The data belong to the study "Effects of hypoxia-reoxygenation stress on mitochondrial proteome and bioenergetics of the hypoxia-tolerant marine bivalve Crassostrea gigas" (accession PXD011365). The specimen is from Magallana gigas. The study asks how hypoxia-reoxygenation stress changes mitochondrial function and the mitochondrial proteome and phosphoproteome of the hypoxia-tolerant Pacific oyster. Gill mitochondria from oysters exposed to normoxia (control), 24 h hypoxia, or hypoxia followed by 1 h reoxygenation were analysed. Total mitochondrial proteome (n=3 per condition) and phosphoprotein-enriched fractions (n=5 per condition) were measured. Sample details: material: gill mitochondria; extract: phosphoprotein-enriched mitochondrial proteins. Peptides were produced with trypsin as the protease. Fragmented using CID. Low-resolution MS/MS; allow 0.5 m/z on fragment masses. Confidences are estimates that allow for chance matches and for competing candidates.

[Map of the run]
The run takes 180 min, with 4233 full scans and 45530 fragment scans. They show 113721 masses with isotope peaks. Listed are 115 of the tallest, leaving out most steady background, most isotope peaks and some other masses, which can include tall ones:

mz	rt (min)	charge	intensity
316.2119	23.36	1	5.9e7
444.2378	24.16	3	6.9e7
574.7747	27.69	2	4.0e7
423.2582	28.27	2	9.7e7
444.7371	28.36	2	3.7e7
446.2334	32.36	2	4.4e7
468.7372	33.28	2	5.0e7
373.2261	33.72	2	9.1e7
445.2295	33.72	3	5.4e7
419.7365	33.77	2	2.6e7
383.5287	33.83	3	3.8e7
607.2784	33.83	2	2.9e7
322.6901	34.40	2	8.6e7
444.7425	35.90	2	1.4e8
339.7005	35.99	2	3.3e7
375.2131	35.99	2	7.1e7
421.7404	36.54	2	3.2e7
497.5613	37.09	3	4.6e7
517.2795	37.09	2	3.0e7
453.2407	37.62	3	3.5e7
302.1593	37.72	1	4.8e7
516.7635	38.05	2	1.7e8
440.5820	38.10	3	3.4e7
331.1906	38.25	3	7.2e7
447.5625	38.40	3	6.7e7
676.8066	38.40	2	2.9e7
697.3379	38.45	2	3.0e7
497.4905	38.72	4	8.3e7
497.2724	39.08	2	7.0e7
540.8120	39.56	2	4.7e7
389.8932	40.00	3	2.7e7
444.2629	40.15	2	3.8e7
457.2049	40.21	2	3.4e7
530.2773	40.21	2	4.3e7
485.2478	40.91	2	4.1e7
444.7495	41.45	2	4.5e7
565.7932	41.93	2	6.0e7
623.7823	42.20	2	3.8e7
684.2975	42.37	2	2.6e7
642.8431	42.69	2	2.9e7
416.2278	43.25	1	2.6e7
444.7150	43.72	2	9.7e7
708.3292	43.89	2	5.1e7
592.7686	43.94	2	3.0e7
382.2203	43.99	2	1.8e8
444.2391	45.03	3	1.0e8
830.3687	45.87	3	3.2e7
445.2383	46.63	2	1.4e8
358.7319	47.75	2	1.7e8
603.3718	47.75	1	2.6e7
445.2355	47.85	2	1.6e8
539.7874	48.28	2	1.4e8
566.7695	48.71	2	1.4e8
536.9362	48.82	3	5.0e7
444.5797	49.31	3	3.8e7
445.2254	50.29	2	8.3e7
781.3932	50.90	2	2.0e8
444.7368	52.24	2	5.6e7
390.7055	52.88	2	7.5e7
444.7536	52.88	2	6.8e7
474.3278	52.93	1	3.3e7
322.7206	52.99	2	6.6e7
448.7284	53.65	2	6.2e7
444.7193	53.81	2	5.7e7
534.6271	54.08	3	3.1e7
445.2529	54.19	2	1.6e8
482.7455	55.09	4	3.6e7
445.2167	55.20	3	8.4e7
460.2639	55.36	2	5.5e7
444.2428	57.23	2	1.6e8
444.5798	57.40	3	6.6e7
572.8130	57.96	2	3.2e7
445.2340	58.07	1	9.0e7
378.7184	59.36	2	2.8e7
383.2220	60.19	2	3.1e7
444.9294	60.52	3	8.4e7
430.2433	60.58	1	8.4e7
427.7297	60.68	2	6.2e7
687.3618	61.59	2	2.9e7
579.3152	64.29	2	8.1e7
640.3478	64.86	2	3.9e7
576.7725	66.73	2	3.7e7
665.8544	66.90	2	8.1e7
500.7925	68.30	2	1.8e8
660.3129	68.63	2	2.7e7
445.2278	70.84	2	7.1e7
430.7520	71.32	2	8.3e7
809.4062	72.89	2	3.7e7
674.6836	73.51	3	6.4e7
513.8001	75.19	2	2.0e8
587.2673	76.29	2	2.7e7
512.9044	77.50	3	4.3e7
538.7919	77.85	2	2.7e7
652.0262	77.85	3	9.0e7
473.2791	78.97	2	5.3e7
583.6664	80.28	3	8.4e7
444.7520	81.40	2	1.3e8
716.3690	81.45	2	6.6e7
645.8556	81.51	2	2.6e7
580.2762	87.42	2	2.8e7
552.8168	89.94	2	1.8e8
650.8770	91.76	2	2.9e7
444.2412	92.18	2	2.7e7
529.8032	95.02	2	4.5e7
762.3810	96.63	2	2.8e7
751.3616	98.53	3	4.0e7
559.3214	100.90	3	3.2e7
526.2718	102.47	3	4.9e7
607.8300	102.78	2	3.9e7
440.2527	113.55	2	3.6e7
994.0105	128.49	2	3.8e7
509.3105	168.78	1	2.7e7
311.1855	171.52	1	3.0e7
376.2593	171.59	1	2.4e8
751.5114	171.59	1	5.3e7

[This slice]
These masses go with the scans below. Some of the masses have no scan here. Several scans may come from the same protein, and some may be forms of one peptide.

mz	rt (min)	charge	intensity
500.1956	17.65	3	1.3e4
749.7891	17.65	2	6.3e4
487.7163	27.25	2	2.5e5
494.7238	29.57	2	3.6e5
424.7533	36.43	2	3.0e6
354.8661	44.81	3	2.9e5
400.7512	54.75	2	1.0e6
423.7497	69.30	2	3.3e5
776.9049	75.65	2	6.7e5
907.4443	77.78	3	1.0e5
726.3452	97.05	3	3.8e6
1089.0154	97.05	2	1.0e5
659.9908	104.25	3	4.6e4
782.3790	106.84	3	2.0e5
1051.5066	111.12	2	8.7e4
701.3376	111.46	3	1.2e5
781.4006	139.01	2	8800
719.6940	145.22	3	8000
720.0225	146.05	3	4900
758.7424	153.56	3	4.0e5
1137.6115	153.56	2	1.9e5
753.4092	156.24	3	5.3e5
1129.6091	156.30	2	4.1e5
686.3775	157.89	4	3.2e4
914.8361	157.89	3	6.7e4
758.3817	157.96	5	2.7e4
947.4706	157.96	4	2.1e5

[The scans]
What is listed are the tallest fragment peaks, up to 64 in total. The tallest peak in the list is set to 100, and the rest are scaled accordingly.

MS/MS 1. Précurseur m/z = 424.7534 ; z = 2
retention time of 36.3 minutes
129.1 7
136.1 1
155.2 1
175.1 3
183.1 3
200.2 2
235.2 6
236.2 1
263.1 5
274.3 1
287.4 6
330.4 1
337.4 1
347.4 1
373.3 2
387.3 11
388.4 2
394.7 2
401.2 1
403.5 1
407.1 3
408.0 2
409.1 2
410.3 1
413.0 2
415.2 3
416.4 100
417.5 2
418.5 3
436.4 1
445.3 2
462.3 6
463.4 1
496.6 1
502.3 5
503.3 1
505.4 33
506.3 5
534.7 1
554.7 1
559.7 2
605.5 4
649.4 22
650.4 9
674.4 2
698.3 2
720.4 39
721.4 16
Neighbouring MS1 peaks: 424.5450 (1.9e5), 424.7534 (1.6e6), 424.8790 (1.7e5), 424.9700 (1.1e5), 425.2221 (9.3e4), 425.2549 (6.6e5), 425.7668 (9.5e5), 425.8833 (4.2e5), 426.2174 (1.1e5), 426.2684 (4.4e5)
Peptide: KAFDIVR, 0.99
From: Alanine--glyoxylate aminotransferase 2, mitochondrial (A0A8W8K423, Magallana gigas)
Labelled peaks: [(175.1, "y1"), (183.1, "b2-NH3"), (387.3, "y3"), (388.4, "y3 iso1"), (462.3, "b4"), (463.4, "b4 iso1"), (502.3, "y4"), (503.3, "y4 iso1"), (649.4, "y5"), (650.4, "y5 iso1"), (674.4, "b6"), (720.4, "y6"), (721.4, "y6 iso1")]

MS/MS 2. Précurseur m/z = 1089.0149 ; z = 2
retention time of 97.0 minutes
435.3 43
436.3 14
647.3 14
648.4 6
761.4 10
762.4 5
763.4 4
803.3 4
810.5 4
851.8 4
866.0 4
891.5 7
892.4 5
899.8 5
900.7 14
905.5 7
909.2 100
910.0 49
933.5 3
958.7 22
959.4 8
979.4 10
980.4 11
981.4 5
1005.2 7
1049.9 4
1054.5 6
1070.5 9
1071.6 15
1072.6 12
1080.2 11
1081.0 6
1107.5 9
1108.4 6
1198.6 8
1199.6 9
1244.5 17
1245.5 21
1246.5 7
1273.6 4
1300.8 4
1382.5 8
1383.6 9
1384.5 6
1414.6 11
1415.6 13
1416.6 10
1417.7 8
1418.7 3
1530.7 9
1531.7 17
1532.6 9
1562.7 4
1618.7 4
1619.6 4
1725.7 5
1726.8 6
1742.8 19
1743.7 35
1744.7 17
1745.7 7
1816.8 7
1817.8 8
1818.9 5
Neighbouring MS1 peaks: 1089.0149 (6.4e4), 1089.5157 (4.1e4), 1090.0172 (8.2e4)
Peptide: FNVPTGFGIHQSMNPDPYR, 0.99
From: Alanine--glyoxylate aminotransferase 2, mitochondrial (A0A8W8K423, Magallana gigas)
Labelled peaks: [(435.3, "y3"), (436.3, "y3 iso1"), (647.3, "y5"), (648.4, "y5 iso1"), (761.4, "y6"), (762.4, "y6 iso1"), (763.4, "b7"), (803.3, "b8-NH3"), (892.4, "y7"), (905.5, "a9"), (909.2, "y16(2+)"), (933.5, "b9"), (958.7, "y17(2+)"), (979.4, "y8"), (1070.5, "b10"), (1080.2, "parent-H2O(2+)"), (1107.5, "y9"), (1108.4, "y9 iso1"), (1198.6, "b11"), (1244.5, "y10"), (1414.6, "y12"), (1530.7, "b14"), (1618.7, "y14"), (1619.6, "y14 iso1"), (1725.7, "b16-NH3"), (1726.8, "b16-NH3 iso1"), (1742.8, "b16"), (1816.8, "y16"), (1817.8, "y16 iso1")]

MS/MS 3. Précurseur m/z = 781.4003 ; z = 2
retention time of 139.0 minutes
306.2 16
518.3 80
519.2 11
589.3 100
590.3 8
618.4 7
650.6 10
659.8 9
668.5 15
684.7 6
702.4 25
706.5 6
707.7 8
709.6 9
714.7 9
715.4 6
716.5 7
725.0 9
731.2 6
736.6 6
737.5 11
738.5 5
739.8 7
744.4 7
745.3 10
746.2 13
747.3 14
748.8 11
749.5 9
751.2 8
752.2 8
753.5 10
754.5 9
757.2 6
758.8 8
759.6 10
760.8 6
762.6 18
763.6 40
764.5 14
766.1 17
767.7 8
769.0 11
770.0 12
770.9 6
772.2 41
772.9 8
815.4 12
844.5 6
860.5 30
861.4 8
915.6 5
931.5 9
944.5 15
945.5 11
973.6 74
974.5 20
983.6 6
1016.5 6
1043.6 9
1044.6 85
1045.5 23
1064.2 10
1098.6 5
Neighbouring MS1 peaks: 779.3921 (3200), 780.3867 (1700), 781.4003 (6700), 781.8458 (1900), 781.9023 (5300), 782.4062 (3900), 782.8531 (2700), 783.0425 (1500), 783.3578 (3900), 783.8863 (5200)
Peptide: FLEEVELLAPDMR, 0.99
From: Dynein beta chain, ciliary (CGI_10005381, K1PAG1, Magallana gigas)
Labelled peaks: [(306.2, "y2"), (518.3, "y4"), (519.2, "b4"), (589.3, "y5"), (618.4, "b5"), (702.4, "y6"), (747.3, "b6"), (772.2, "parent-H2O(2+)"), (815.4, "y7"), (860.5, "b7"), (861.4, "b7 iso1"), (944.5, "y8"), (945.5, "y8 iso1"), (973.6, "b8"), (974.5, "b8 iso1"), (1016.5, "a9"), (1043.6, "y9"), (1044.6, "b9"), (1045.5, "b9 iso1")]

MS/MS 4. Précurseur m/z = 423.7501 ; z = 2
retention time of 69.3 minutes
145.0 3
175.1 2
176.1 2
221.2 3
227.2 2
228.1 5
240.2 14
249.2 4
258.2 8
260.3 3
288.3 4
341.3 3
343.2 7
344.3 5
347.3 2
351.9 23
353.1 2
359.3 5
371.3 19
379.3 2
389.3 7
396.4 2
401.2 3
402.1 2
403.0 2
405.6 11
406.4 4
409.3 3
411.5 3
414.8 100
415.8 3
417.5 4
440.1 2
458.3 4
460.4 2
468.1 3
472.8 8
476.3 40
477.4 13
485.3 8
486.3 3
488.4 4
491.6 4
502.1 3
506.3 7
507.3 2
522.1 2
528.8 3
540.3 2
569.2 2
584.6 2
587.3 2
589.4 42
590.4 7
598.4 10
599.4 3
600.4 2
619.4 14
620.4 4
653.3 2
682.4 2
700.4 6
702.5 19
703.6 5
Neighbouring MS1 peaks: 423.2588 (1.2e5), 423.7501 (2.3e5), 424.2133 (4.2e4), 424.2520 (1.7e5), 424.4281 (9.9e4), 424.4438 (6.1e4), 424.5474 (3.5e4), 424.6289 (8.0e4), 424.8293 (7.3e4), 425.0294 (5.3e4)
Peptide: GSLLSELK, 0.99
From: Insulin-degrading enzyme (CGI_10018507, K1R5G5, Magallana gigas)
Labelled peaks: [(145.0, "b2"), (240.2, "b3-H2O"), (258.2, "b3"), (260.3, "y2"), (351.9, "y6(2+)"), (371.3, "b4"), (389.3, "y3"), (414.8, "parent-H2O(2+)"), (476.3, "y4"), (477.4, "y4 iso1"), (587.3, "b6"), (589.4, "y5"), (590.4, "y5 iso1"), (682.4, "b7-H2O"), (700.4, "b7"), (702.5, "y6"), (703.6, "y6 iso1")]

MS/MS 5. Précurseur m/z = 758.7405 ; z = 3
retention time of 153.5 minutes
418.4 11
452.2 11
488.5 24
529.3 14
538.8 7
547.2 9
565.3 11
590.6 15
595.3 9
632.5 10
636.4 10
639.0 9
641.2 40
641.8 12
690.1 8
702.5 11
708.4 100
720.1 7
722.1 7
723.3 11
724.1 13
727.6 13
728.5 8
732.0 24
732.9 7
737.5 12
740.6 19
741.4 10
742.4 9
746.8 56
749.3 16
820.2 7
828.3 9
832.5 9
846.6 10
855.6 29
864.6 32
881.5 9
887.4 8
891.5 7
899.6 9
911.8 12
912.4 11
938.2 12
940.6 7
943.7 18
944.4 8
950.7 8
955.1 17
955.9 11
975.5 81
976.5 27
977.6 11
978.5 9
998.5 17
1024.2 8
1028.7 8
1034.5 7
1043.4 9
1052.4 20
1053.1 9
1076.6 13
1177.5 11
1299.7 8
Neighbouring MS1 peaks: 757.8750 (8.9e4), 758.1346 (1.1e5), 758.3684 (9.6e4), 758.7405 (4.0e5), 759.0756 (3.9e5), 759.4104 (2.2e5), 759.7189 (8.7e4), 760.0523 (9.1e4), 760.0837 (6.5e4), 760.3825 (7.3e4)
Peptide: GIGN(deam)GFPLAAVVTTPEIALSM(ox)AK, 0.95
From: Alanine--glyoxylate aminotransferase 2, mitochondrial (A0A8W8K423, Magallana gigas)
Labelled peaks: [(452.2, "y4"), (488.5, "y9(2+)"), (529.3, "b6-H2O"), (538.8, "y10(2+)"), (547.2, "b6"), (565.3, "y5"), (636.4, "y6"), (639.0, "y12(2+)"), (641.2, "b14-H2O(2+)"), (690.1, "b15-H2O(2+)"), (724.1, "y14(2+)"), (749.3, "y7"), (820.2, "b17(2+)"), (828.3, "b9"), (846.6, "b18-H2O(2+)"), (855.6, "b18(2+) or y17-H2O(2+)"), (864.6, "y17(2+)"), (899.6, "b10"), (938.2, "y18(2+)"), (975.5, "y9"), (976.5, "y9 iso1"), (998.5, "b11"), (1024.2, "y20(2+)"), (1052.4, "y21(2+)"), (1076.6, "y10"), (1177.5, "y11"), (1299.7, "b14")]

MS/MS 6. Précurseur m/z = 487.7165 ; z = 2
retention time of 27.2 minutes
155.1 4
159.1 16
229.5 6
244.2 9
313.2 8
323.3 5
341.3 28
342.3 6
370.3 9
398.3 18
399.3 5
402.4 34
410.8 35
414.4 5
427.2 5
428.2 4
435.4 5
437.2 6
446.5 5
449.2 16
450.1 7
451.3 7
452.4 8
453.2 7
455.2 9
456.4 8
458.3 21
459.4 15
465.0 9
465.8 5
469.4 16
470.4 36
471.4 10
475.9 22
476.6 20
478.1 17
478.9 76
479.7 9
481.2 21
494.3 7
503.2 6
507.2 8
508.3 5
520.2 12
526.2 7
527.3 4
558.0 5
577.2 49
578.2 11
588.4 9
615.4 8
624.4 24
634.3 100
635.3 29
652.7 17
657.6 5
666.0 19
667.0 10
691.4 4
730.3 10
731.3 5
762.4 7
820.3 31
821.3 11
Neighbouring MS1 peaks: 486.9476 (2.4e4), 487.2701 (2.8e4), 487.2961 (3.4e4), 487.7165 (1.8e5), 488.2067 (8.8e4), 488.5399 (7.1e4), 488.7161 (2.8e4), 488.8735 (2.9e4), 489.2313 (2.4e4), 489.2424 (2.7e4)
Peptide: GPWGGANC(cam)R, 0.99
From: Alanine--glyoxylate aminotransferase 2, mitochondrial (A0A8W8K423, Magallana gigas)
Labelled peaks: [(155.1, "b2"), (159.1, "imm W"), (313.2, "a3"), (323.3, "b3-H2O"), (341.3, "b3"), (398.3, "b4"), (399.3, "b4 iso1"), (410.8, "y7(2+)"), (427.2, "a5"), (437.2, "b5-H2O"), (449.2, "y3"), (455.2, "b5"), (478.9, "parent-H2O(2+)"), (503.2, "y4-NH3"), (520.2, "y4"), (526.2, "b6"), (577.2, "y5"), (578.2, "y5 iso1"), (634.3, "y6"), (635.3, "y6 iso1"), (820.3, "y7"), (821.3, "y7 iso1")]

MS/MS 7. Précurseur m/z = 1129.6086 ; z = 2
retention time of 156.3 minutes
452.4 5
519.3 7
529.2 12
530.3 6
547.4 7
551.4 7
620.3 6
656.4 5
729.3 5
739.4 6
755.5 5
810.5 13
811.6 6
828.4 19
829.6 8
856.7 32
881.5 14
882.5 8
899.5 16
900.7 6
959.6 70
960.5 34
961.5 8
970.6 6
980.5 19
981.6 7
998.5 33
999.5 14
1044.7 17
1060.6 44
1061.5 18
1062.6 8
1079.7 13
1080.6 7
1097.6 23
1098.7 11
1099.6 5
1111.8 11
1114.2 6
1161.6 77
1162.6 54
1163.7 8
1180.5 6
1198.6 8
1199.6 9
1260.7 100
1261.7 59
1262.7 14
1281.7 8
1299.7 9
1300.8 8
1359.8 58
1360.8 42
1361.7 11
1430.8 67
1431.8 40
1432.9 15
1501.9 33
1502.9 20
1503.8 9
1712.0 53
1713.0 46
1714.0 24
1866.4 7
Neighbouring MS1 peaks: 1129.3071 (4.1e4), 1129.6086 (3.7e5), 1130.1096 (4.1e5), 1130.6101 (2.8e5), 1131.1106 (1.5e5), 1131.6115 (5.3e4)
Compared with scan 5, this peptide measures about 16.00 Da lighter. Recurring here: that scan's b6, b9, b10, b11 and b14. Shifted by that mass, divided by the ion's charge: scan 5's y6 to 620.3, y9 to 959.6, y10 to 1060.6, y11 to 1161.6, y17(2+) to 856.7.
Peptide: GIGN(deam)GFPLAAVVTTPEIALSMAK, 0.85; something unlisted, 0.15
From: Alanine--glyoxylate aminotransferase 2, mitochondrial (A0A8W8K423, Magallana gigas)
Labelled peaks: [(519.3, "a6"), (529.2, "b6-H2O"), (547.4, "b6"), (620.3, "y6"), (729.3, "a8"), (739.4, "b8-H2O"), (810.5, "b9-H2O"), (811.6, "b9-H2O iso1"), (828.4, "b9"), (829.6, "b9 iso1"), (856.7, "y17(2+)"), (881.5, "b10-H2O"), (899.5, "b10"), (900.7, "b10 iso1"), (959.6, "y9"), (960.5, "y9 iso1"), (970.6, "a11"), (980.5, "b11-H2O"), (998.5, "b11"), (999.5, "b11 iso1"), (1044.7, "y21(2+)"), (1060.6, "y10"), (1061.5, "y10 iso1"), (1079.7, "b12-H2O"), (1097.6, "b12"), (1098.7, "b12 iso1"), (1161.6, "y11"), (1162.6, "y11 iso1"), (1198.6, "b13"), (1260.7, "y12"), (1261.7, "y12 iso1"), (1281.7, "b14-H2O"), (1299.7, "b14"), (1300.8, "b14 iso1"), (1359.8, "y13"), (1360.8, "y13 iso1"), (1430.8, "y14"), (1431.8, "y14 iso1"), (1501.9, "y15"), (1502.9, "y15 iso1"), (1712.0, "y17"), (1713.0, "y17 iso1")]

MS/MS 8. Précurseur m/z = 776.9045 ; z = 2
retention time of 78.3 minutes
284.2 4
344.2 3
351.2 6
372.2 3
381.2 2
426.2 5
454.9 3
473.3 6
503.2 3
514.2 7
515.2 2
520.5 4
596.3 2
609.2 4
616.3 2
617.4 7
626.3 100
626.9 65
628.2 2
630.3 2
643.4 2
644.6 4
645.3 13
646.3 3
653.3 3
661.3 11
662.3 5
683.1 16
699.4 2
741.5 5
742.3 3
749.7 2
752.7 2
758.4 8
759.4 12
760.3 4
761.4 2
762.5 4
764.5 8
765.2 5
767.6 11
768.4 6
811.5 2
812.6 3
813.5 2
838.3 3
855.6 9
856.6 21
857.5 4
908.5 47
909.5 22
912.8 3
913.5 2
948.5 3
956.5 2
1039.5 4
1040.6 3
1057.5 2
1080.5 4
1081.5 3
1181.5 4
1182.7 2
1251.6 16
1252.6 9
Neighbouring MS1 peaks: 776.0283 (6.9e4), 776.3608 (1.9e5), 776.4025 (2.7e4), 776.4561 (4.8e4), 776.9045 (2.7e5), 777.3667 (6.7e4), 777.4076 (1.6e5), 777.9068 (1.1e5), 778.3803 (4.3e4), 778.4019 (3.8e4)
Peptide: STIPDMPPAGITPQK, 0.99
From: Alanine--glyoxylate aminotransferase 2, mitochondrial (A0A8W8K423, Magallana gigas)
Labelled peaks: [(284.2, "b3-H2O"), (372.2, "y3"), (381.2, "b4-H2O"), (473.3, "y4"), (514.2, "b5"), (515.2, "b5 iso1"), (626.3, "y12(2+) or y6-NH3"), (643.4, "y6"), (645.3, "b6"), (646.3, "b6 iso1"), (683.1, "y13(2+)"), (742.3, "b7"), (767.6, "parent-H2O(2+)"), (811.5, "y8"), (908.5, "y9"), (909.5, "y9 iso1"), (1039.5, "y10"), (1040.6, "y10 iso1"), (1080.5, "b11"), (1081.5, "b11 iso1"), (1181.5, "b12"), (1182.7, "b12 iso1"), (1251.6, "y12"), (1252.6, "y12 iso1")]

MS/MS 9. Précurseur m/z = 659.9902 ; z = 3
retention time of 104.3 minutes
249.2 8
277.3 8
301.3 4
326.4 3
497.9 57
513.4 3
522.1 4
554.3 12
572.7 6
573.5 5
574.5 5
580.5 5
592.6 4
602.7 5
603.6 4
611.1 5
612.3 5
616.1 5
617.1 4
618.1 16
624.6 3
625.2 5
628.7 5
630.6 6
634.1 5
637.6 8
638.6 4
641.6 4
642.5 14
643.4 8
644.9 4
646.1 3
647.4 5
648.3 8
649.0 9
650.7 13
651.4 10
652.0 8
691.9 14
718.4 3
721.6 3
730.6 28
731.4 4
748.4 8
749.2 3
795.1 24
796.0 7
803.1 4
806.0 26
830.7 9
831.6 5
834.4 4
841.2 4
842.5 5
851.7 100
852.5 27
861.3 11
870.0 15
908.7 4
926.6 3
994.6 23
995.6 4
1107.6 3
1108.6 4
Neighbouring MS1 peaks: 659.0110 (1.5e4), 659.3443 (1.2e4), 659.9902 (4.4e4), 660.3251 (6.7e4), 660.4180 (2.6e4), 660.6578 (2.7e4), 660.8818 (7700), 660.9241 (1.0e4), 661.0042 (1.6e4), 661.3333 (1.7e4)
Peptide: no peptide assigned

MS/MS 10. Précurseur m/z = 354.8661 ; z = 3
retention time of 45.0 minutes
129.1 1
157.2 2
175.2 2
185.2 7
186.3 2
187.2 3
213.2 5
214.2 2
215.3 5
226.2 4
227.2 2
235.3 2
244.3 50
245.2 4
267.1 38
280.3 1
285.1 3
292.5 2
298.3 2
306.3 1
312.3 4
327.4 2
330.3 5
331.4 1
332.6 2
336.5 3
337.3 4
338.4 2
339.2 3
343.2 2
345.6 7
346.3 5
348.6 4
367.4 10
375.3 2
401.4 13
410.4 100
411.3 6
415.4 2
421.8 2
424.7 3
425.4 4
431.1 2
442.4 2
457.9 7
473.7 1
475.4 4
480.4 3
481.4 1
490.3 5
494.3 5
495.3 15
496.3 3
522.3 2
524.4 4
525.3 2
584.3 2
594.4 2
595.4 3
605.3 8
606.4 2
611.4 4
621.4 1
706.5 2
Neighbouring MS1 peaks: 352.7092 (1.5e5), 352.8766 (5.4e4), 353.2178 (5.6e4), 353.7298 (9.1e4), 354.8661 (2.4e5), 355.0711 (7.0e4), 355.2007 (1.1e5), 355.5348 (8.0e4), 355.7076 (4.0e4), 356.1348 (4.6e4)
Peptide: LTDFKVDPK, 0.65; something unlisted, 0.35
From: Insulin-degrading enzyme (CGI_10018507, K1R5G5, Magallana gigas), if the peptide is right
Labelled peaks: [(187.2, "a2"), (215.3, "b2"), (226.2, "y2-H2O"), (244.3, "y2"), (312.3, "b3-H2O"), (330.3, "b3"), (367.4, "y6(2+)"), (401.4, "b7-H2O(2+)"), (410.4, "b7(2+)"), (475.4, "y8(2+)"), (605.3, "b5"), (606.4, "b5 iso1")]

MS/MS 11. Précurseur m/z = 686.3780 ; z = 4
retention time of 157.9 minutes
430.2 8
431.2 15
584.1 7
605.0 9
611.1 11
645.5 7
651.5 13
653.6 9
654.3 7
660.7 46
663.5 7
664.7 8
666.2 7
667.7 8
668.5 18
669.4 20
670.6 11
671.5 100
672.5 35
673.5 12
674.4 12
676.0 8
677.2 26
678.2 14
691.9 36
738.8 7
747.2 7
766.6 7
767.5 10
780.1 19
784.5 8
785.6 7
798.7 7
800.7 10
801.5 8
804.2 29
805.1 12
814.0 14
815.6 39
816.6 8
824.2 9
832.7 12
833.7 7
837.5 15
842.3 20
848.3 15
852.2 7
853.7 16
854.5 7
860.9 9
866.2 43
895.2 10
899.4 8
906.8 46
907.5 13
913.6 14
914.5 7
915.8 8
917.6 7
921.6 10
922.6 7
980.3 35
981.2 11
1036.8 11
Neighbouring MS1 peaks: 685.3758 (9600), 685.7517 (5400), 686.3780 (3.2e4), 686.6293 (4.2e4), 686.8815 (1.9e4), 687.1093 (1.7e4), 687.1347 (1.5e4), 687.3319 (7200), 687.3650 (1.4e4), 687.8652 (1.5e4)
Peptide: AELLQSAAEVTAEKLQEFIPNLLSK, 0.99
From: Insulin-degrading enzyme (CGI_10018507, K1R5G5, Magallana gigas)
Labelled peaks: [(651.5, "y11(2+)"), (671.5, "y6"), (672.5, "y6 iso1"), (780.1, "y13(2+)"), (815.6, "y14(2+)"), (842.3, "b16(2+) or y23-H2O(3+)"), (866.2, "y15(2+)"), (906.8, "b17(2+)"), (913.6, "b9 or y8-H2O"), (915.8, "y16(2+)"), (980.3, "y17(2+) or b18(2+)"), (1036.8, "b19(2+)")]

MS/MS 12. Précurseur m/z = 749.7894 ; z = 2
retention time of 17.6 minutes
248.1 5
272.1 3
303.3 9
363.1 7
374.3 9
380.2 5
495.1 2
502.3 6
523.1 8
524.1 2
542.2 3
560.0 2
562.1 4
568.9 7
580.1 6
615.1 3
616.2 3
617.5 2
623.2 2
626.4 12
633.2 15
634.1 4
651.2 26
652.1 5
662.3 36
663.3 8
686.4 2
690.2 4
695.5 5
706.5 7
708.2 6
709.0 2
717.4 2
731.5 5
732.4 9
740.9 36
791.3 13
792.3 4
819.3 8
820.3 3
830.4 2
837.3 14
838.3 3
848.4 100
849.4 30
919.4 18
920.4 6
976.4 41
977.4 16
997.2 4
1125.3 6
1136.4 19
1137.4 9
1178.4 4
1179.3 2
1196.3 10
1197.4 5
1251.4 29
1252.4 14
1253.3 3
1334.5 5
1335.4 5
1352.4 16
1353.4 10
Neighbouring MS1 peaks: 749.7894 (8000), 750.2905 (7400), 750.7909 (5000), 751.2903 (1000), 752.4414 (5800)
Peptide: SC(cam)DC(cam)GAGEC(cam)QAGVK, 0.99
From: Alanine--glyoxylate aminotransferase 2, mitochondrial (A0A8W8K423, Magallana gigas)
Labelled peaks: [(248.1, "b2"), (303.3, "y3"), (363.1, "b3"), (374.3, "y4"), (495.1, "a4"), (502.3, "y5"), (523.1, "b4"), (524.1, "b4 iso1"), (562.1, "b5-H2O"), (568.9, "y11(2+)"), (580.1, "b5"), (623.2, "a6"), (626.4, "y12(2+)"), (633.2, "b6-H2O"), (651.2, "b6"), (652.1, "b6 iso1"), (662.3, "y6"), (663.3, "y6 iso1"), (690.2, "b7-H2O"), (706.5, "y13(2+)"), (708.2, "b7"), (709.0, "b7 iso1"), (740.9, "parent-H2O(2+)"), (791.3, "y7"), (792.3, "y7 iso1"), (819.3, "b8-H2O"), (820.3, "b8-H2O iso1"), (830.4, "y8-H2O"), (837.3, "b8"), (838.3, "b8 iso1"), (848.4, "y8"), (849.4, "y8 iso1"), (919.4, "y9"), (920.4, "y9 iso1"), (976.4, "y10"), (977.4, "y10 iso1"), (997.2, "b9"), (1125.3, "b10"), (1136.4, "y11"), (1137.4, "y11 iso1"), (1178.4, "b11-H2O"), (1196.3, "b11"), (1197.4, "b11 iso1"), (1251.4, "y12"), (1252.4, "y12 iso1"), (1253.3, "b12"), (1334.5, "b13-H2O"), (1352.4, "b13"), (1353.4, "b13 iso1")]

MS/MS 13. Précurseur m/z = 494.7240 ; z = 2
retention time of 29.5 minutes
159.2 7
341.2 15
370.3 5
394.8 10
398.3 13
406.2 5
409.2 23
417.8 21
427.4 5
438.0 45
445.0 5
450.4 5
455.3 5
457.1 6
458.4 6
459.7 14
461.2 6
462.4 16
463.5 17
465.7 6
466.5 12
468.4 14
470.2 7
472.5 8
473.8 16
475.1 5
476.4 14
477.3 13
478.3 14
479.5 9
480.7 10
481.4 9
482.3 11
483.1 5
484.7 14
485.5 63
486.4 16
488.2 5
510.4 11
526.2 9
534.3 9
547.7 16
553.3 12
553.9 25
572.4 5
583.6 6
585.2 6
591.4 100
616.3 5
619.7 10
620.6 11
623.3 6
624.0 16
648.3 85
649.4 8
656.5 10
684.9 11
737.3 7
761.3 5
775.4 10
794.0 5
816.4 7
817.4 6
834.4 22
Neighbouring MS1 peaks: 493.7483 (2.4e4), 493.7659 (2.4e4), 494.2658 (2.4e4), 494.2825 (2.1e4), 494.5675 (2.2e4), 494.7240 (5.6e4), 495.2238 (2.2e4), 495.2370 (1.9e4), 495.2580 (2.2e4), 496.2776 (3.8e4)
Against scan 6, this peptide measures about 14.01 Da heavier. Recurring here: that scan's b3, b4, b5 and b6. Shifted by that mass, divided by the ion's charge: scan 6's y4 to 534.3, y5 to 591.4, y6 to 648.3, y7 to 834.4, y7(2+) to 417.8.
Peptide: GPWGGANC(pam)R, 0.70; something unlisted, 0.30
From: Alanine--glyoxylate aminotransferase 2, mitochondrial (A0A8W8K423, Magallana gigas), if the peptide is right
Labelled peaks: [(159.2, "imm W"), (341.2, "b3"), (370.3, "a4"), (398.3, "b4"), (417.8, "y7(2+)"), (455.3, "b5"), (466.5, "y8(2+)"), (485.5, "parent-H2O(2+)"), (526.2, "b6"), (534.3, "y4"), (591.4, "y5"), (623.3, "b7-NH3"), (648.3, "y6"), (649.4, "y6 iso1"), (834.4, "y7")]

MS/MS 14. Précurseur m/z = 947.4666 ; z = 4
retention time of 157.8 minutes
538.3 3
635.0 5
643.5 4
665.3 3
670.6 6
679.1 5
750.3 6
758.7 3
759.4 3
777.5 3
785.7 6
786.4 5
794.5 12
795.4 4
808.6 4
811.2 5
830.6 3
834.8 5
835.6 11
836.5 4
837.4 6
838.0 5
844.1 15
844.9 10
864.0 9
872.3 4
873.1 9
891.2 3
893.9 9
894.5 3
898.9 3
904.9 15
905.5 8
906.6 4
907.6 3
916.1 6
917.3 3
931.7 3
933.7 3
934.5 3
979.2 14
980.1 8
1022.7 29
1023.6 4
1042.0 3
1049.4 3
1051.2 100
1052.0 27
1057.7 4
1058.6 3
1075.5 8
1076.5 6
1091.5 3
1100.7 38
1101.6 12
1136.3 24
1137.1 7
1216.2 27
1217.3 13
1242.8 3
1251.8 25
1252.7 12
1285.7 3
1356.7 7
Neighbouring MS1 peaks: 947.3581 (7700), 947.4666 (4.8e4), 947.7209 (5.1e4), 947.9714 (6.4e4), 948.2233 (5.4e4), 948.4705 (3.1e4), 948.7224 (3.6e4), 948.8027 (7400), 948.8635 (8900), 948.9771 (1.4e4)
Peptide: ALHFNTYGGNPLAC(cam)AVGSAVLDVIEEEKIQENAEK, 0.90
From: Alanine--glyoxylate aminotransferase 2, mitochondrial (A0A8W8K423, Magallana gigas)
Labelled peaks: [(794.5, "b15(2+)"), (844.1, "b16(2+)"), (893.9, "y15(2+)"), (904.9, "y25(3+)"), (916.1, "b18(2+)"), (979.2, "y17(2+)"), (1022.7, "y18(2+)"), (1051.2, "y19(2+)"), (1075.5, "b10"), (1076.5, "b10 iso1"), (1100.7, "y20(2+)"), (1136.3, "y21(2+)"), (1216.2, "y22(2+)"), (1251.8, "y23(2+)")]

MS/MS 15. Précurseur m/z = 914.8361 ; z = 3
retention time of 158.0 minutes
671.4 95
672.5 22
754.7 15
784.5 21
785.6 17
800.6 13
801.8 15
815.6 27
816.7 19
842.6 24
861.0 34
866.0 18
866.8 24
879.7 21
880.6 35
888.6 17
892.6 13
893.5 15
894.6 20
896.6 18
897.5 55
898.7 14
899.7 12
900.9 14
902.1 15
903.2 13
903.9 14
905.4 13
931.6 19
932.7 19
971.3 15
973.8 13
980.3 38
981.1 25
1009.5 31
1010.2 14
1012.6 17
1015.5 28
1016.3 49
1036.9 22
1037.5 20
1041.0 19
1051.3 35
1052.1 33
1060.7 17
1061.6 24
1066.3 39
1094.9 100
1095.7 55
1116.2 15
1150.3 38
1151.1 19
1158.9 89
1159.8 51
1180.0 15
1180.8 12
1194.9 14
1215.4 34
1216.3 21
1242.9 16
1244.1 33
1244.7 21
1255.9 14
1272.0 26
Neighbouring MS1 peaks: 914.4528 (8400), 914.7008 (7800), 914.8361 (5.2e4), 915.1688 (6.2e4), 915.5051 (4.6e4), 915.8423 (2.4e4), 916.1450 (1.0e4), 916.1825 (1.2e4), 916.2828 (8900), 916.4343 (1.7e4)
Same neutral mass as scan 11, at another charge and at about the same time. Recurring here: that scan's b19(2+), y6, y14(2+) and y15(2+).
Peptide: AELLQSAAEVTAEKLQEFIPNLLSK, 0.99
From: Insulin-degrading enzyme (CGI_10018507, K1R5G5, Magallana gigas)
Labelled peaks: [(671.4, "y6"), (672.5, "y6 iso1"), (784.5, "y7 or b8"), (815.6, "y14(2+)"), (866.0, "y15(2+)"), (931.6, "y8"), (980.3, "y17(2+) or b18(2+)"), (1012.6, "b10"), (1015.5, "y18(2+)"), (1036.9, "b19(2+)"), (1051.3, "y19(2+)"), (1060.7, "y9"), (1094.9, "y20(2+)"), (1158.9, "y21(2+)"), (1215.4, "y22(2+)"), (1272.0, "y23(2+)")]

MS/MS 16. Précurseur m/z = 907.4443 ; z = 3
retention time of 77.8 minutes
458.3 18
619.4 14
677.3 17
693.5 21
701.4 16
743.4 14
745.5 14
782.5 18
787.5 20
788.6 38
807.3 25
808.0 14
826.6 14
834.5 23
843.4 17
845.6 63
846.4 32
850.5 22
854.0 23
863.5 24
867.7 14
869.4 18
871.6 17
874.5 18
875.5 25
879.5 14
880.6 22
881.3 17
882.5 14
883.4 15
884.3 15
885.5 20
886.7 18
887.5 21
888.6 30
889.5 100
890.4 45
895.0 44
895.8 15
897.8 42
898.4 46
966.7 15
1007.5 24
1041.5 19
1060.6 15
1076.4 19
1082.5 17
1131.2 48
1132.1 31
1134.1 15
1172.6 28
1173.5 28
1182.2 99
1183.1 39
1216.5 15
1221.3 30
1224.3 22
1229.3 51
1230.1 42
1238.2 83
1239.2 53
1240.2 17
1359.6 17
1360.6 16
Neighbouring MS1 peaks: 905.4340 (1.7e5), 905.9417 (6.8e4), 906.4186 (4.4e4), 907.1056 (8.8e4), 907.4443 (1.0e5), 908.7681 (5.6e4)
Peptide: ALGNPDHEFTNYGTGNKDTLDTIPK selected as M+2, 0.90
From: a variant or close relative of Insulin-degrading enzyme (CGI_10018507, K1R5G5, Magallana gigas)
Labelled peaks: [(458.3, "y4"), (787.5, "y7"), (826.6, "y22(3+)"), (834.5, "b8"), (869.4, "y16(2+)"), (883.4, "y24(3+)"), (885.5, "y8-NH3"), (966.7, "b18(2+)"), (1007.5, "y18(2+)"), (1076.4, "y19(2+)"), (1082.5, "b10"), (1131.2, "b21(2+)"), (1172.6, "b22-H2O(2+)"), (1182.2, "y21(2+)"), (1229.3, "b23-H2O(2+)"), (1238.2, "b23(2+)"), (1359.6, "b12 or y13")]

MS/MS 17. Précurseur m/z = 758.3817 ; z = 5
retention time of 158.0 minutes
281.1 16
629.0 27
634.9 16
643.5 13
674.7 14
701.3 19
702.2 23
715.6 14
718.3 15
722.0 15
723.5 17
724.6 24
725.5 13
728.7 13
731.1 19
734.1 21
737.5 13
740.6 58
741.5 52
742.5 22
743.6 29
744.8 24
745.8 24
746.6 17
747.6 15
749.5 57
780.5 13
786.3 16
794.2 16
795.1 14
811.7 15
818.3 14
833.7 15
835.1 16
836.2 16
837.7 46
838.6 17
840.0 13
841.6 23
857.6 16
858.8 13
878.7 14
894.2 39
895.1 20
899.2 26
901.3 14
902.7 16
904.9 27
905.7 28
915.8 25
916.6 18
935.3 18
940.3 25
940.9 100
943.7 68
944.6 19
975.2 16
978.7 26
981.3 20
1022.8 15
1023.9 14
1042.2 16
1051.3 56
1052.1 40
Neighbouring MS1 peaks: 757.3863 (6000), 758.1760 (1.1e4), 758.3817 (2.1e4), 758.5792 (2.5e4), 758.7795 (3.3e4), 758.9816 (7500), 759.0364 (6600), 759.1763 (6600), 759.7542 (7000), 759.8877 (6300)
Peptide: ALHFNTYGGNPLAC(cam)AVGSAVLDVIEEEKIQENAEK selected as M+1, 0.75; ALHFNTYGGNPLAC(cam)AVGSAVLDVIEEEKIQEN(deam)AEK, 0.05; something unlisted, 0.20
From: Alanine--glyoxylate aminotransferase 2, mitochondrial (A0A8W8K423, Magallana gigas), if the peptide is right
Labelled peaks for the leading candidate: [(643.5, "b12(2+)"), (701.3, "y6-NH3 or y19(3+)"), (718.3, "y6"), (837.7, "y14(2+)"), (894.2, "y15(2+)"), (943.7, "y16(2+)"), (1022.8, "y18(2+)"), (1051.3, "y19(2+)")]

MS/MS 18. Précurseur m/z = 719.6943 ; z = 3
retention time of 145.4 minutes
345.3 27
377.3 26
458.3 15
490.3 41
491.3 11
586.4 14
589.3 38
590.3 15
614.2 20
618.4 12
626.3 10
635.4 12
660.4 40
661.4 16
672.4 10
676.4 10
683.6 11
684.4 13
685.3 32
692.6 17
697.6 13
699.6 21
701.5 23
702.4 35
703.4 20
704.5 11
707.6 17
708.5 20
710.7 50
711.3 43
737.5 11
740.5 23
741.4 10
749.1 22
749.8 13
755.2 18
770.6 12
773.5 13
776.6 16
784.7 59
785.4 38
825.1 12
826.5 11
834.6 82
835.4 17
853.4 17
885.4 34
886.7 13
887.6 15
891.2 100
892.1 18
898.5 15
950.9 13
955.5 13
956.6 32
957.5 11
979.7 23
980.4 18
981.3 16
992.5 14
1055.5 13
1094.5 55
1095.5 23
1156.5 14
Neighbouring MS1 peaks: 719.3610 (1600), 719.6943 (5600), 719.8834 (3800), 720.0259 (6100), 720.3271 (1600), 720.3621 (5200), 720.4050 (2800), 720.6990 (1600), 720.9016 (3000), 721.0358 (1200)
Peptide: VVYFTNSGSEANDLAVLMAR, 0.90
From: Alanine--glyoxylate aminotransferase 2, mitochondrial (A0A8W8K423, Magallana gigas)
Labelled peaks: [(377.3, "y3"), (490.3, "y4"), (491.3, "y4 iso1"), (589.3, "y5"), (590.3, "y5 iso1"), (635.4, "b12(2+)"), (660.4, "y6"), (661.4, "y6 iso1"), (740.5, "b14-H2O(2+)"), (773.5, "y7"), (784.7, "b15(2+)"), (825.1, "y16(2+)"), (834.6, "b16(2+)"), (891.2, "b17(2+)"), (898.5, "y17(2+)"), (955.5, "b9"), (956.6, "b18(2+)")]

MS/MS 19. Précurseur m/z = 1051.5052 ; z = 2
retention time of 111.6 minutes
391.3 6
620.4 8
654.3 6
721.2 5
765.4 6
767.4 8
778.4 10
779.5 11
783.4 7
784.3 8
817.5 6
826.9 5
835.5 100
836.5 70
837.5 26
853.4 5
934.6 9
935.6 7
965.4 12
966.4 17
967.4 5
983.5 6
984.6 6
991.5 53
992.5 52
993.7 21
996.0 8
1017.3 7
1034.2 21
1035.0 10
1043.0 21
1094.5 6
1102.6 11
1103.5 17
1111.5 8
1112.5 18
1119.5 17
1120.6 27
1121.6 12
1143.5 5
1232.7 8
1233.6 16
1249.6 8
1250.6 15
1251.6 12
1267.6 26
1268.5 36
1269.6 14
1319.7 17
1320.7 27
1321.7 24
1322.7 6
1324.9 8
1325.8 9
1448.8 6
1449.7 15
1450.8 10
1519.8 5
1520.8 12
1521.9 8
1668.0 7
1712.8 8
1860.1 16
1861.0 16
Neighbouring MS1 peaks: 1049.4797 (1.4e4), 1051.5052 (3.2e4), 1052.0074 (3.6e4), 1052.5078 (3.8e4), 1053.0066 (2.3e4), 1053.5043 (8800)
Peptide: C(cam)GAFFAESIQGVGGTTQFPK, 0.99
From: Alanine--glyoxylate aminotransferase 2, mitochondrial (A0A8W8K423, Magallana gigas)
Labelled peaks: [(391.3, "y3"), (620.4, "y5"), (654.3, "b6"), (765.4, "b7-H2O"), (778.4, "y7"), (783.4, "b7"), (817.5, "y8-H2O"), (835.5, "y8"), (853.4, "b8-NH3"), (934.6, "y9"), (965.4, "b9-H2O"), (966.4, "b9-NH3"), (967.4, "b9-NH3 iso1"), (983.5, "b9"), (991.5, "y10"), (1094.5, "b10-NH3"), (1102.6, "y11-NH3"), (1111.5, "b10"), (1119.5, "y11"), (1232.7, "y12"), (1249.6, "b12-H2O"), (1250.6, "b12-NH3"), (1251.6, "b12-NH3 iso1"), (1267.6, "b12"), (1319.7, "y13"), (1448.8, "y14"), (1519.8, "y15")]

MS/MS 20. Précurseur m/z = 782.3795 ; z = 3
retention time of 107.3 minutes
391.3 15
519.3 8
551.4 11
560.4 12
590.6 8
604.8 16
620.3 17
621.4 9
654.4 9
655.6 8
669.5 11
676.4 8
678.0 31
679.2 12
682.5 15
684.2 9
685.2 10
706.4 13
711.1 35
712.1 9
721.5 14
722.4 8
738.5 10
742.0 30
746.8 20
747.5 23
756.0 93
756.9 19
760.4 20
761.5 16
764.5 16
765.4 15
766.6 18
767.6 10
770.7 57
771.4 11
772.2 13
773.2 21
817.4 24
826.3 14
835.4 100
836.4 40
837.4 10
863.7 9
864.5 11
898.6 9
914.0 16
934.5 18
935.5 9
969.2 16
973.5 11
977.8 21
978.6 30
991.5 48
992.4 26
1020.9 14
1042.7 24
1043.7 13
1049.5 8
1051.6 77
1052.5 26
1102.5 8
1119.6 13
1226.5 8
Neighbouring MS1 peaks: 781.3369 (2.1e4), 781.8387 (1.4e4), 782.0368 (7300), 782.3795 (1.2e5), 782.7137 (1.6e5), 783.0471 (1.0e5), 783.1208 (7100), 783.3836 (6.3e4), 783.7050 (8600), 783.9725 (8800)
Relative to scan 19, this peptide measures about 243.12 Da heavier. Recurring here: that scan's y3, y5, y8, y9, y10 and y11. Shifted by that mass: that scan's b9 to 1226.5 (b11 here).
Peptide: DKC(cam)GAFFAESIQGVGGTTQFPK, 0.99
From: Alanine--glyoxylate aminotransferase 2, mitochondrial (A0A8W8K423, Magallana gigas)
Labelled peaks: [(391.3, "y3"), (519.3, "y4"), (560.4, "y11(2+)"), (620.3, "y5"), (621.4, "y5 iso1"), (678.0, "b12(2+)"), (679.2, "b6"), (706.4, "b13(2+)"), (721.5, "y6"), (722.4, "y6 iso1"), (756.0, "b14(2+)"), (760.4, "y15(2+) or y7-H2O"), (817.4, "y8-H2O"), (826.3, "b7"), (835.4, "y8"), (836.4, "y8 iso1"), (863.7, "b17(2+)"), (914.0, "b18(2+)"), (934.5, "y9"), (935.5, "y9 iso1"), (973.5, "y10-H2O"), (977.8, "b19(2+)"), (991.5, "y10"), (992.4, "y10 iso1"), (1042.7, "b20-H2O(2+) or y20-H2O(2+)"), (1051.6, "y20(2+) or b20(2+)"), (1102.5, "y11-NH3"), (1119.6, "y11"), (1226.5, "b11")]

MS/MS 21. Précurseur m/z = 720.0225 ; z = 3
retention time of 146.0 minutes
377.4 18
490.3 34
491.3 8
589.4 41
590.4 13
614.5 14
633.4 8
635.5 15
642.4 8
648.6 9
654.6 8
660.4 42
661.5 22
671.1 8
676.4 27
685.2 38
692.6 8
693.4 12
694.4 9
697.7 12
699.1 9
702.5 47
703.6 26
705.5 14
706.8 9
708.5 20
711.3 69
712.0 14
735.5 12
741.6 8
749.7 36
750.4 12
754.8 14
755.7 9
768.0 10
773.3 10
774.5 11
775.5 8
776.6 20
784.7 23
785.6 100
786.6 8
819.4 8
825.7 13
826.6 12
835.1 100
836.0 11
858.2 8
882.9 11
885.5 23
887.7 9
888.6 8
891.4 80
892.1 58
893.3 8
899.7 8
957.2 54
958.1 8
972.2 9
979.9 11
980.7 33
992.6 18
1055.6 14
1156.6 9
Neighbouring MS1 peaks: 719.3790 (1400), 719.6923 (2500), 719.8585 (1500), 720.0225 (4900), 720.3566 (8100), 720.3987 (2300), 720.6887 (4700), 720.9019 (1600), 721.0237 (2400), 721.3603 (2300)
Compared with scan 18, this peptide measures about 0.98 Da heavier. Shared peaks include scan 18's b17(2+), y3, y4, y5 and y6.
Peptide: VVYFTN(deam)SGSEANDLAVLMAR, 0.70; VVYFTNSGSEAN(deam)DLAVLMAR, 0.15; something unlisted, 0.15
From: Alanine--glyoxylate aminotransferase 2, mitochondrial (A0A8W8K423, Magallana gigas)
Labelled peaks for the leading candidate: [(377.4, "y3"), (490.3, "y4"), (589.4, "y5"), (590.4, "y5 iso1"), (642.4, "y6-H2O"), (660.4, "y6"), (661.5, "y6 iso1"), (693.4, "b13(2+)"), (749.7, "b14(2+)"), (776.6, "b15-H2O(2+)"), (785.6, "b15(2+)"), (825.7, "y16(2+)"), (835.1, "b16(2+)"), (891.4, "b17(2+)"), (957.2, "b18(2+)"), (980.7, "y18(2+)"), (992.6, "b19(2+)"), (1156.6, "b11")]

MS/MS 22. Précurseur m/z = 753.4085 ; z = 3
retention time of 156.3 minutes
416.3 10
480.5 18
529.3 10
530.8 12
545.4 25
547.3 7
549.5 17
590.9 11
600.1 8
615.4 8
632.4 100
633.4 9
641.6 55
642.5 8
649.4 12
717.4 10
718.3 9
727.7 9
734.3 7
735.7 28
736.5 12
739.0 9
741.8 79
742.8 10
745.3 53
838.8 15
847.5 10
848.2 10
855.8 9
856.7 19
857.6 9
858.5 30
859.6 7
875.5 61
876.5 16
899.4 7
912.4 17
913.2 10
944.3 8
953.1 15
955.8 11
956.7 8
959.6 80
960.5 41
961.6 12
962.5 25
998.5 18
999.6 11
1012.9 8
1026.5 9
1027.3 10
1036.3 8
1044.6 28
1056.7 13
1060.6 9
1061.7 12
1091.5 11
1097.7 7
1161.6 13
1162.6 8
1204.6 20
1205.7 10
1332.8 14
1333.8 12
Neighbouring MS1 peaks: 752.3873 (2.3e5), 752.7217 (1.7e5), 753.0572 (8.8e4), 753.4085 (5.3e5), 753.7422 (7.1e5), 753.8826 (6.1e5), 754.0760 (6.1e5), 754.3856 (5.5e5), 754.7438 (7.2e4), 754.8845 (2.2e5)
Same neutral mass as scan 7, in a different charge state and at about the same time. The peaks in common include that scan's b10, b11, b12, y9, y10, y11, y17(2+) and y21(2+).
Peptide: GIGN(deam)GFPLAAVVTTPEIALSMAK, 0.85; something unlisted, 0.15
From: Alanine--glyoxylate aminotransferase 2, mitochondrial (A0A8W8K423, Magallana gigas)
Labelled peaks: [(480.5, "y9(2+)"), (529.3, "b6-H2O"), (530.8, "y10(2+)"), (547.3, "b6"), (549.5, "b12(2+) or y5"), (590.9, "b13-H2O(2+)"), (600.1, "b13(2+)"), (641.6, "b14-H2O(2+)"), (855.8, "b18(2+)"), (856.7, "y17(2+)"), (899.4, "b10"), (912.4, "b19(2+)"), (955.8, "b20(2+)"), (959.6, "y9"), (960.5, "y9 iso1"), (998.5, "b11"), (999.6, "b11 iso1"), (1044.6, "y21(2+)"), (1056.7, "b22(2+)"), (1060.6, "y10"), (1097.7, "b12"), (1161.6, "y11"), (1162.6, "y11 iso1")]

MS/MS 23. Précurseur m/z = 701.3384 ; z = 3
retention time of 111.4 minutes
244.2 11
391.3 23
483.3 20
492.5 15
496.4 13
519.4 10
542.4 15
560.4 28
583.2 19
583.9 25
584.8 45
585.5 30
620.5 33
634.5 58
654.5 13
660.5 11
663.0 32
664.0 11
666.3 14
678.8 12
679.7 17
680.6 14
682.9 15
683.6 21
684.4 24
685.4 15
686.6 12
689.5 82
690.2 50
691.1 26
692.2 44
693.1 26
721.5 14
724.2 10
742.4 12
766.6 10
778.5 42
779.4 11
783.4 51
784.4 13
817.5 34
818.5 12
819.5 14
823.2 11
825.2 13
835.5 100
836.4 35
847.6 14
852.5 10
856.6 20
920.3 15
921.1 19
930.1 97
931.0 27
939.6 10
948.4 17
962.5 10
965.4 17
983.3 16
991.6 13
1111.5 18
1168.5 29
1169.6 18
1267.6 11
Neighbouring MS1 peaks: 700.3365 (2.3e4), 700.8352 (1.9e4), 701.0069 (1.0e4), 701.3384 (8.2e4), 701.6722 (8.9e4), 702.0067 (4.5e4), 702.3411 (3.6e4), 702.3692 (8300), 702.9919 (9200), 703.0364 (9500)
Same neutral mass as scan 19, at another charge and at about the same time. Recurring here: scan 19's b9, b10, b12, y3, y5, y7, y8 and y10.
Peptide: C(cam)GAFFAESIQGVGGTTQFPK, 0.99
From: Alanine--glyoxylate aminotransferase 2, mitochondrial (A0A8W8K423, Magallana gigas)
Labelled peaks: [(244.2, "y2"), (391.3, "y3"), (496.4, "y10(2+)"), (519.4, "y4"), (560.4, "y11(2+)"), (583.2, "b5"), (584.8, "b11(2+)"), (620.5, "y5"), (634.5, "b12(2+)"), (660.5, "y13(2+)"), (663.0, "b13(2+)"), (721.5, "y6"), (778.5, "y7"), (779.4, "y7 iso1"), (783.4, "b7"), (784.4, "b7 iso1"), (817.5, "y8-H2O"), (818.5, "y8-H2O iso1"), (835.5, "y8"), (836.4, "y8 iso1"), (847.6, "b17-H2O(2+)"), (856.6, "b17(2+)"), (921.1, "b18-H2O(2+)"), (930.1, "b18(2+)"), (962.5, "y19-H2O(2+)"), (965.4, "b9-H2O"), (983.3, "b9"), (991.6, "y10"), (1111.5, "b10"), (1168.5, "b11"), (1169.6, "b11 iso1"), (1267.6, "b12")]

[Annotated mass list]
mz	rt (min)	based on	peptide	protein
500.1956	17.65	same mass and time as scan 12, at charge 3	SC(cam)DC(cam)GAGEC(cam)QAGVK	Alanine--glyoxylate aminotransferase 2, mitochondrial (A0A8W8K423)
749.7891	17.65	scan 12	SC(cam)DC(cam)GAGEC(cam)QAGVK	Alanine--glyoxylate aminotransferase 2, mitochondrial (A0A8W8K423)
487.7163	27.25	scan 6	GPWGGANC(cam)R	Alanine--glyoxylate aminotransferase 2, mitochondrial (A0A8W8K423)
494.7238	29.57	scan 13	GPWGGANC(pam)R (uncertain)	Alanine--glyoxylate aminotransferase 2, mitochondrial (A0A8W8K423), if the peptide is right
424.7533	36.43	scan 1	KAFDIVR	Alanine--glyoxylate aminotransferase 2, mitochondrial (A0A8W8K423)
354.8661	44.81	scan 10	LTDFKVDPK (uncertain)	Insulin-degrading enzyme (K1R5G5), if the peptide is right
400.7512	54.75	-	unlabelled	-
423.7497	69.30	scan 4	GSLLSELK	Insulin-degrading enzyme (K1R5G5)
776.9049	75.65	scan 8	STIPDMPPAGITPQK	Alanine--glyoxylate aminotransferase 2, mitochondrial (A0A8W8K423)
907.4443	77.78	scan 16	ALGNPDHEFTNYGTGNKDTLDTIPK selected as M+2	a variant or close relative of Insulin-degrading enzyme (K1R5G5)
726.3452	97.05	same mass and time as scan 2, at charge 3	FNVPTGFGIHQSMNPDPYR	Alanine--glyoxylate aminotransferase 2, mitochondrial (A0A8W8K423)
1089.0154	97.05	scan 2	FNVPTGFGIHQSMNPDPYR	Alanine--glyoxylate aminotransferase 2, mitochondrial (A0A8W8K423)
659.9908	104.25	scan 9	unlabelled	-
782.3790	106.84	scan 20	DKC(cam)GAFFAESIQGVGGTTQFPK	Alanine--glyoxylate aminotransferase 2, mitochondrial (A0A8W8K423)
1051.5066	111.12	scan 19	C(cam)GAFFAESIQGVGGTTQFPK	Alanine--glyoxylate aminotransferase 2, mitochondrial (A0A8W8K423)
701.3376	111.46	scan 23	C(cam)GAFFAESIQGVGGTTQFPK	Alanine--glyoxylate aminotransferase 2, mitochondrial (A0A8W8K423)
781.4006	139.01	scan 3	FLEEVELLAPDMR	Dynein beta chain, ciliary (K1PAG1)
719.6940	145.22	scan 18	VVYFTNSGSEANDLAVLMAR	Alanine--glyoxylate aminotransferase 2, mitochondrial (A0A8W8K423)
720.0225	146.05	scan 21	VVYFTN(deam)SGSEANDLAVLMAR (site uncertain)	Alanine--glyoxylate aminotransferase 2, mitochondrial (A0A8W8K423)
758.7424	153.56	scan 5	GIGN(deam)GFPLAAVVTTPEIALSM(ox)AK	Alanine--glyoxylate aminotransferase 2, mitochondrial (A0A8W8K423)
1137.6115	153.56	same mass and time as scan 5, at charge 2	GIGN(deam)GFPLAAVVTTPEIALSM(ox)AK	Alanine--glyoxylate aminotransferase 2, mitochondrial (A0A8W8K423)
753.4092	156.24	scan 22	GIGN(deam)GFPLAAVVTTPEIALSMAK	Alanine--glyoxylate aminotransferase 2, mitochondrial (A0A8W8K423)
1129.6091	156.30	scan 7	GIGN(deam)GFPLAAVVTTPEIALSMAK	Alanine--glyoxylate aminotransferase 2, mitochondrial (A0A8W8K423)
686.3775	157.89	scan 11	AELLQSAAEVTAEKLQEFIPNLLSK	Insulin-degrading enzyme (K1R5G5)
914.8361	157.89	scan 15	AELLQSAAEVTAEKLQEFIPNLLSK	Insulin-degrading enzyme (K1R5G5)
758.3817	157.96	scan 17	ALHFNTYGGNPLAC(cam)AVGSAVLDVIEEEKIQENAEK selected as M+1 (uncertain)	Alanine--glyoxylate aminotransferase 2, mitochondrial (A0A8W8K423), if the peptide is right
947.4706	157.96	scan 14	ALHFNTYGGNPLAC(cam)AVGSAVLDVIEEEKIQENAEK	Alanine--glyoxylate aminotransferase 2, mitochondrial (A0A8W8K423)

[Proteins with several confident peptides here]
- Scans 1, 2, 5, 6, 7, 8, 12, 14, 18, 19, 20, 21, 22 and 23: 10 peptides of Alanine--glyoxylate aminotransferase 2, mitochondrial (A0A8W8K423, Magallana gigas). These scans cover residues 20-34, 140-159, 192-219, 228-241, 257-278, 283-289 and 329-386 of its 486 residues. Scans 13 and 17 may belong here too.
- Scans 4, 11, 15 and 16: 3 peptides of Insulin-degrading enzyme (CGI_10018507, K1R5G5, Magallana gigas) or of its close relatives. Scan 10 may belong here too.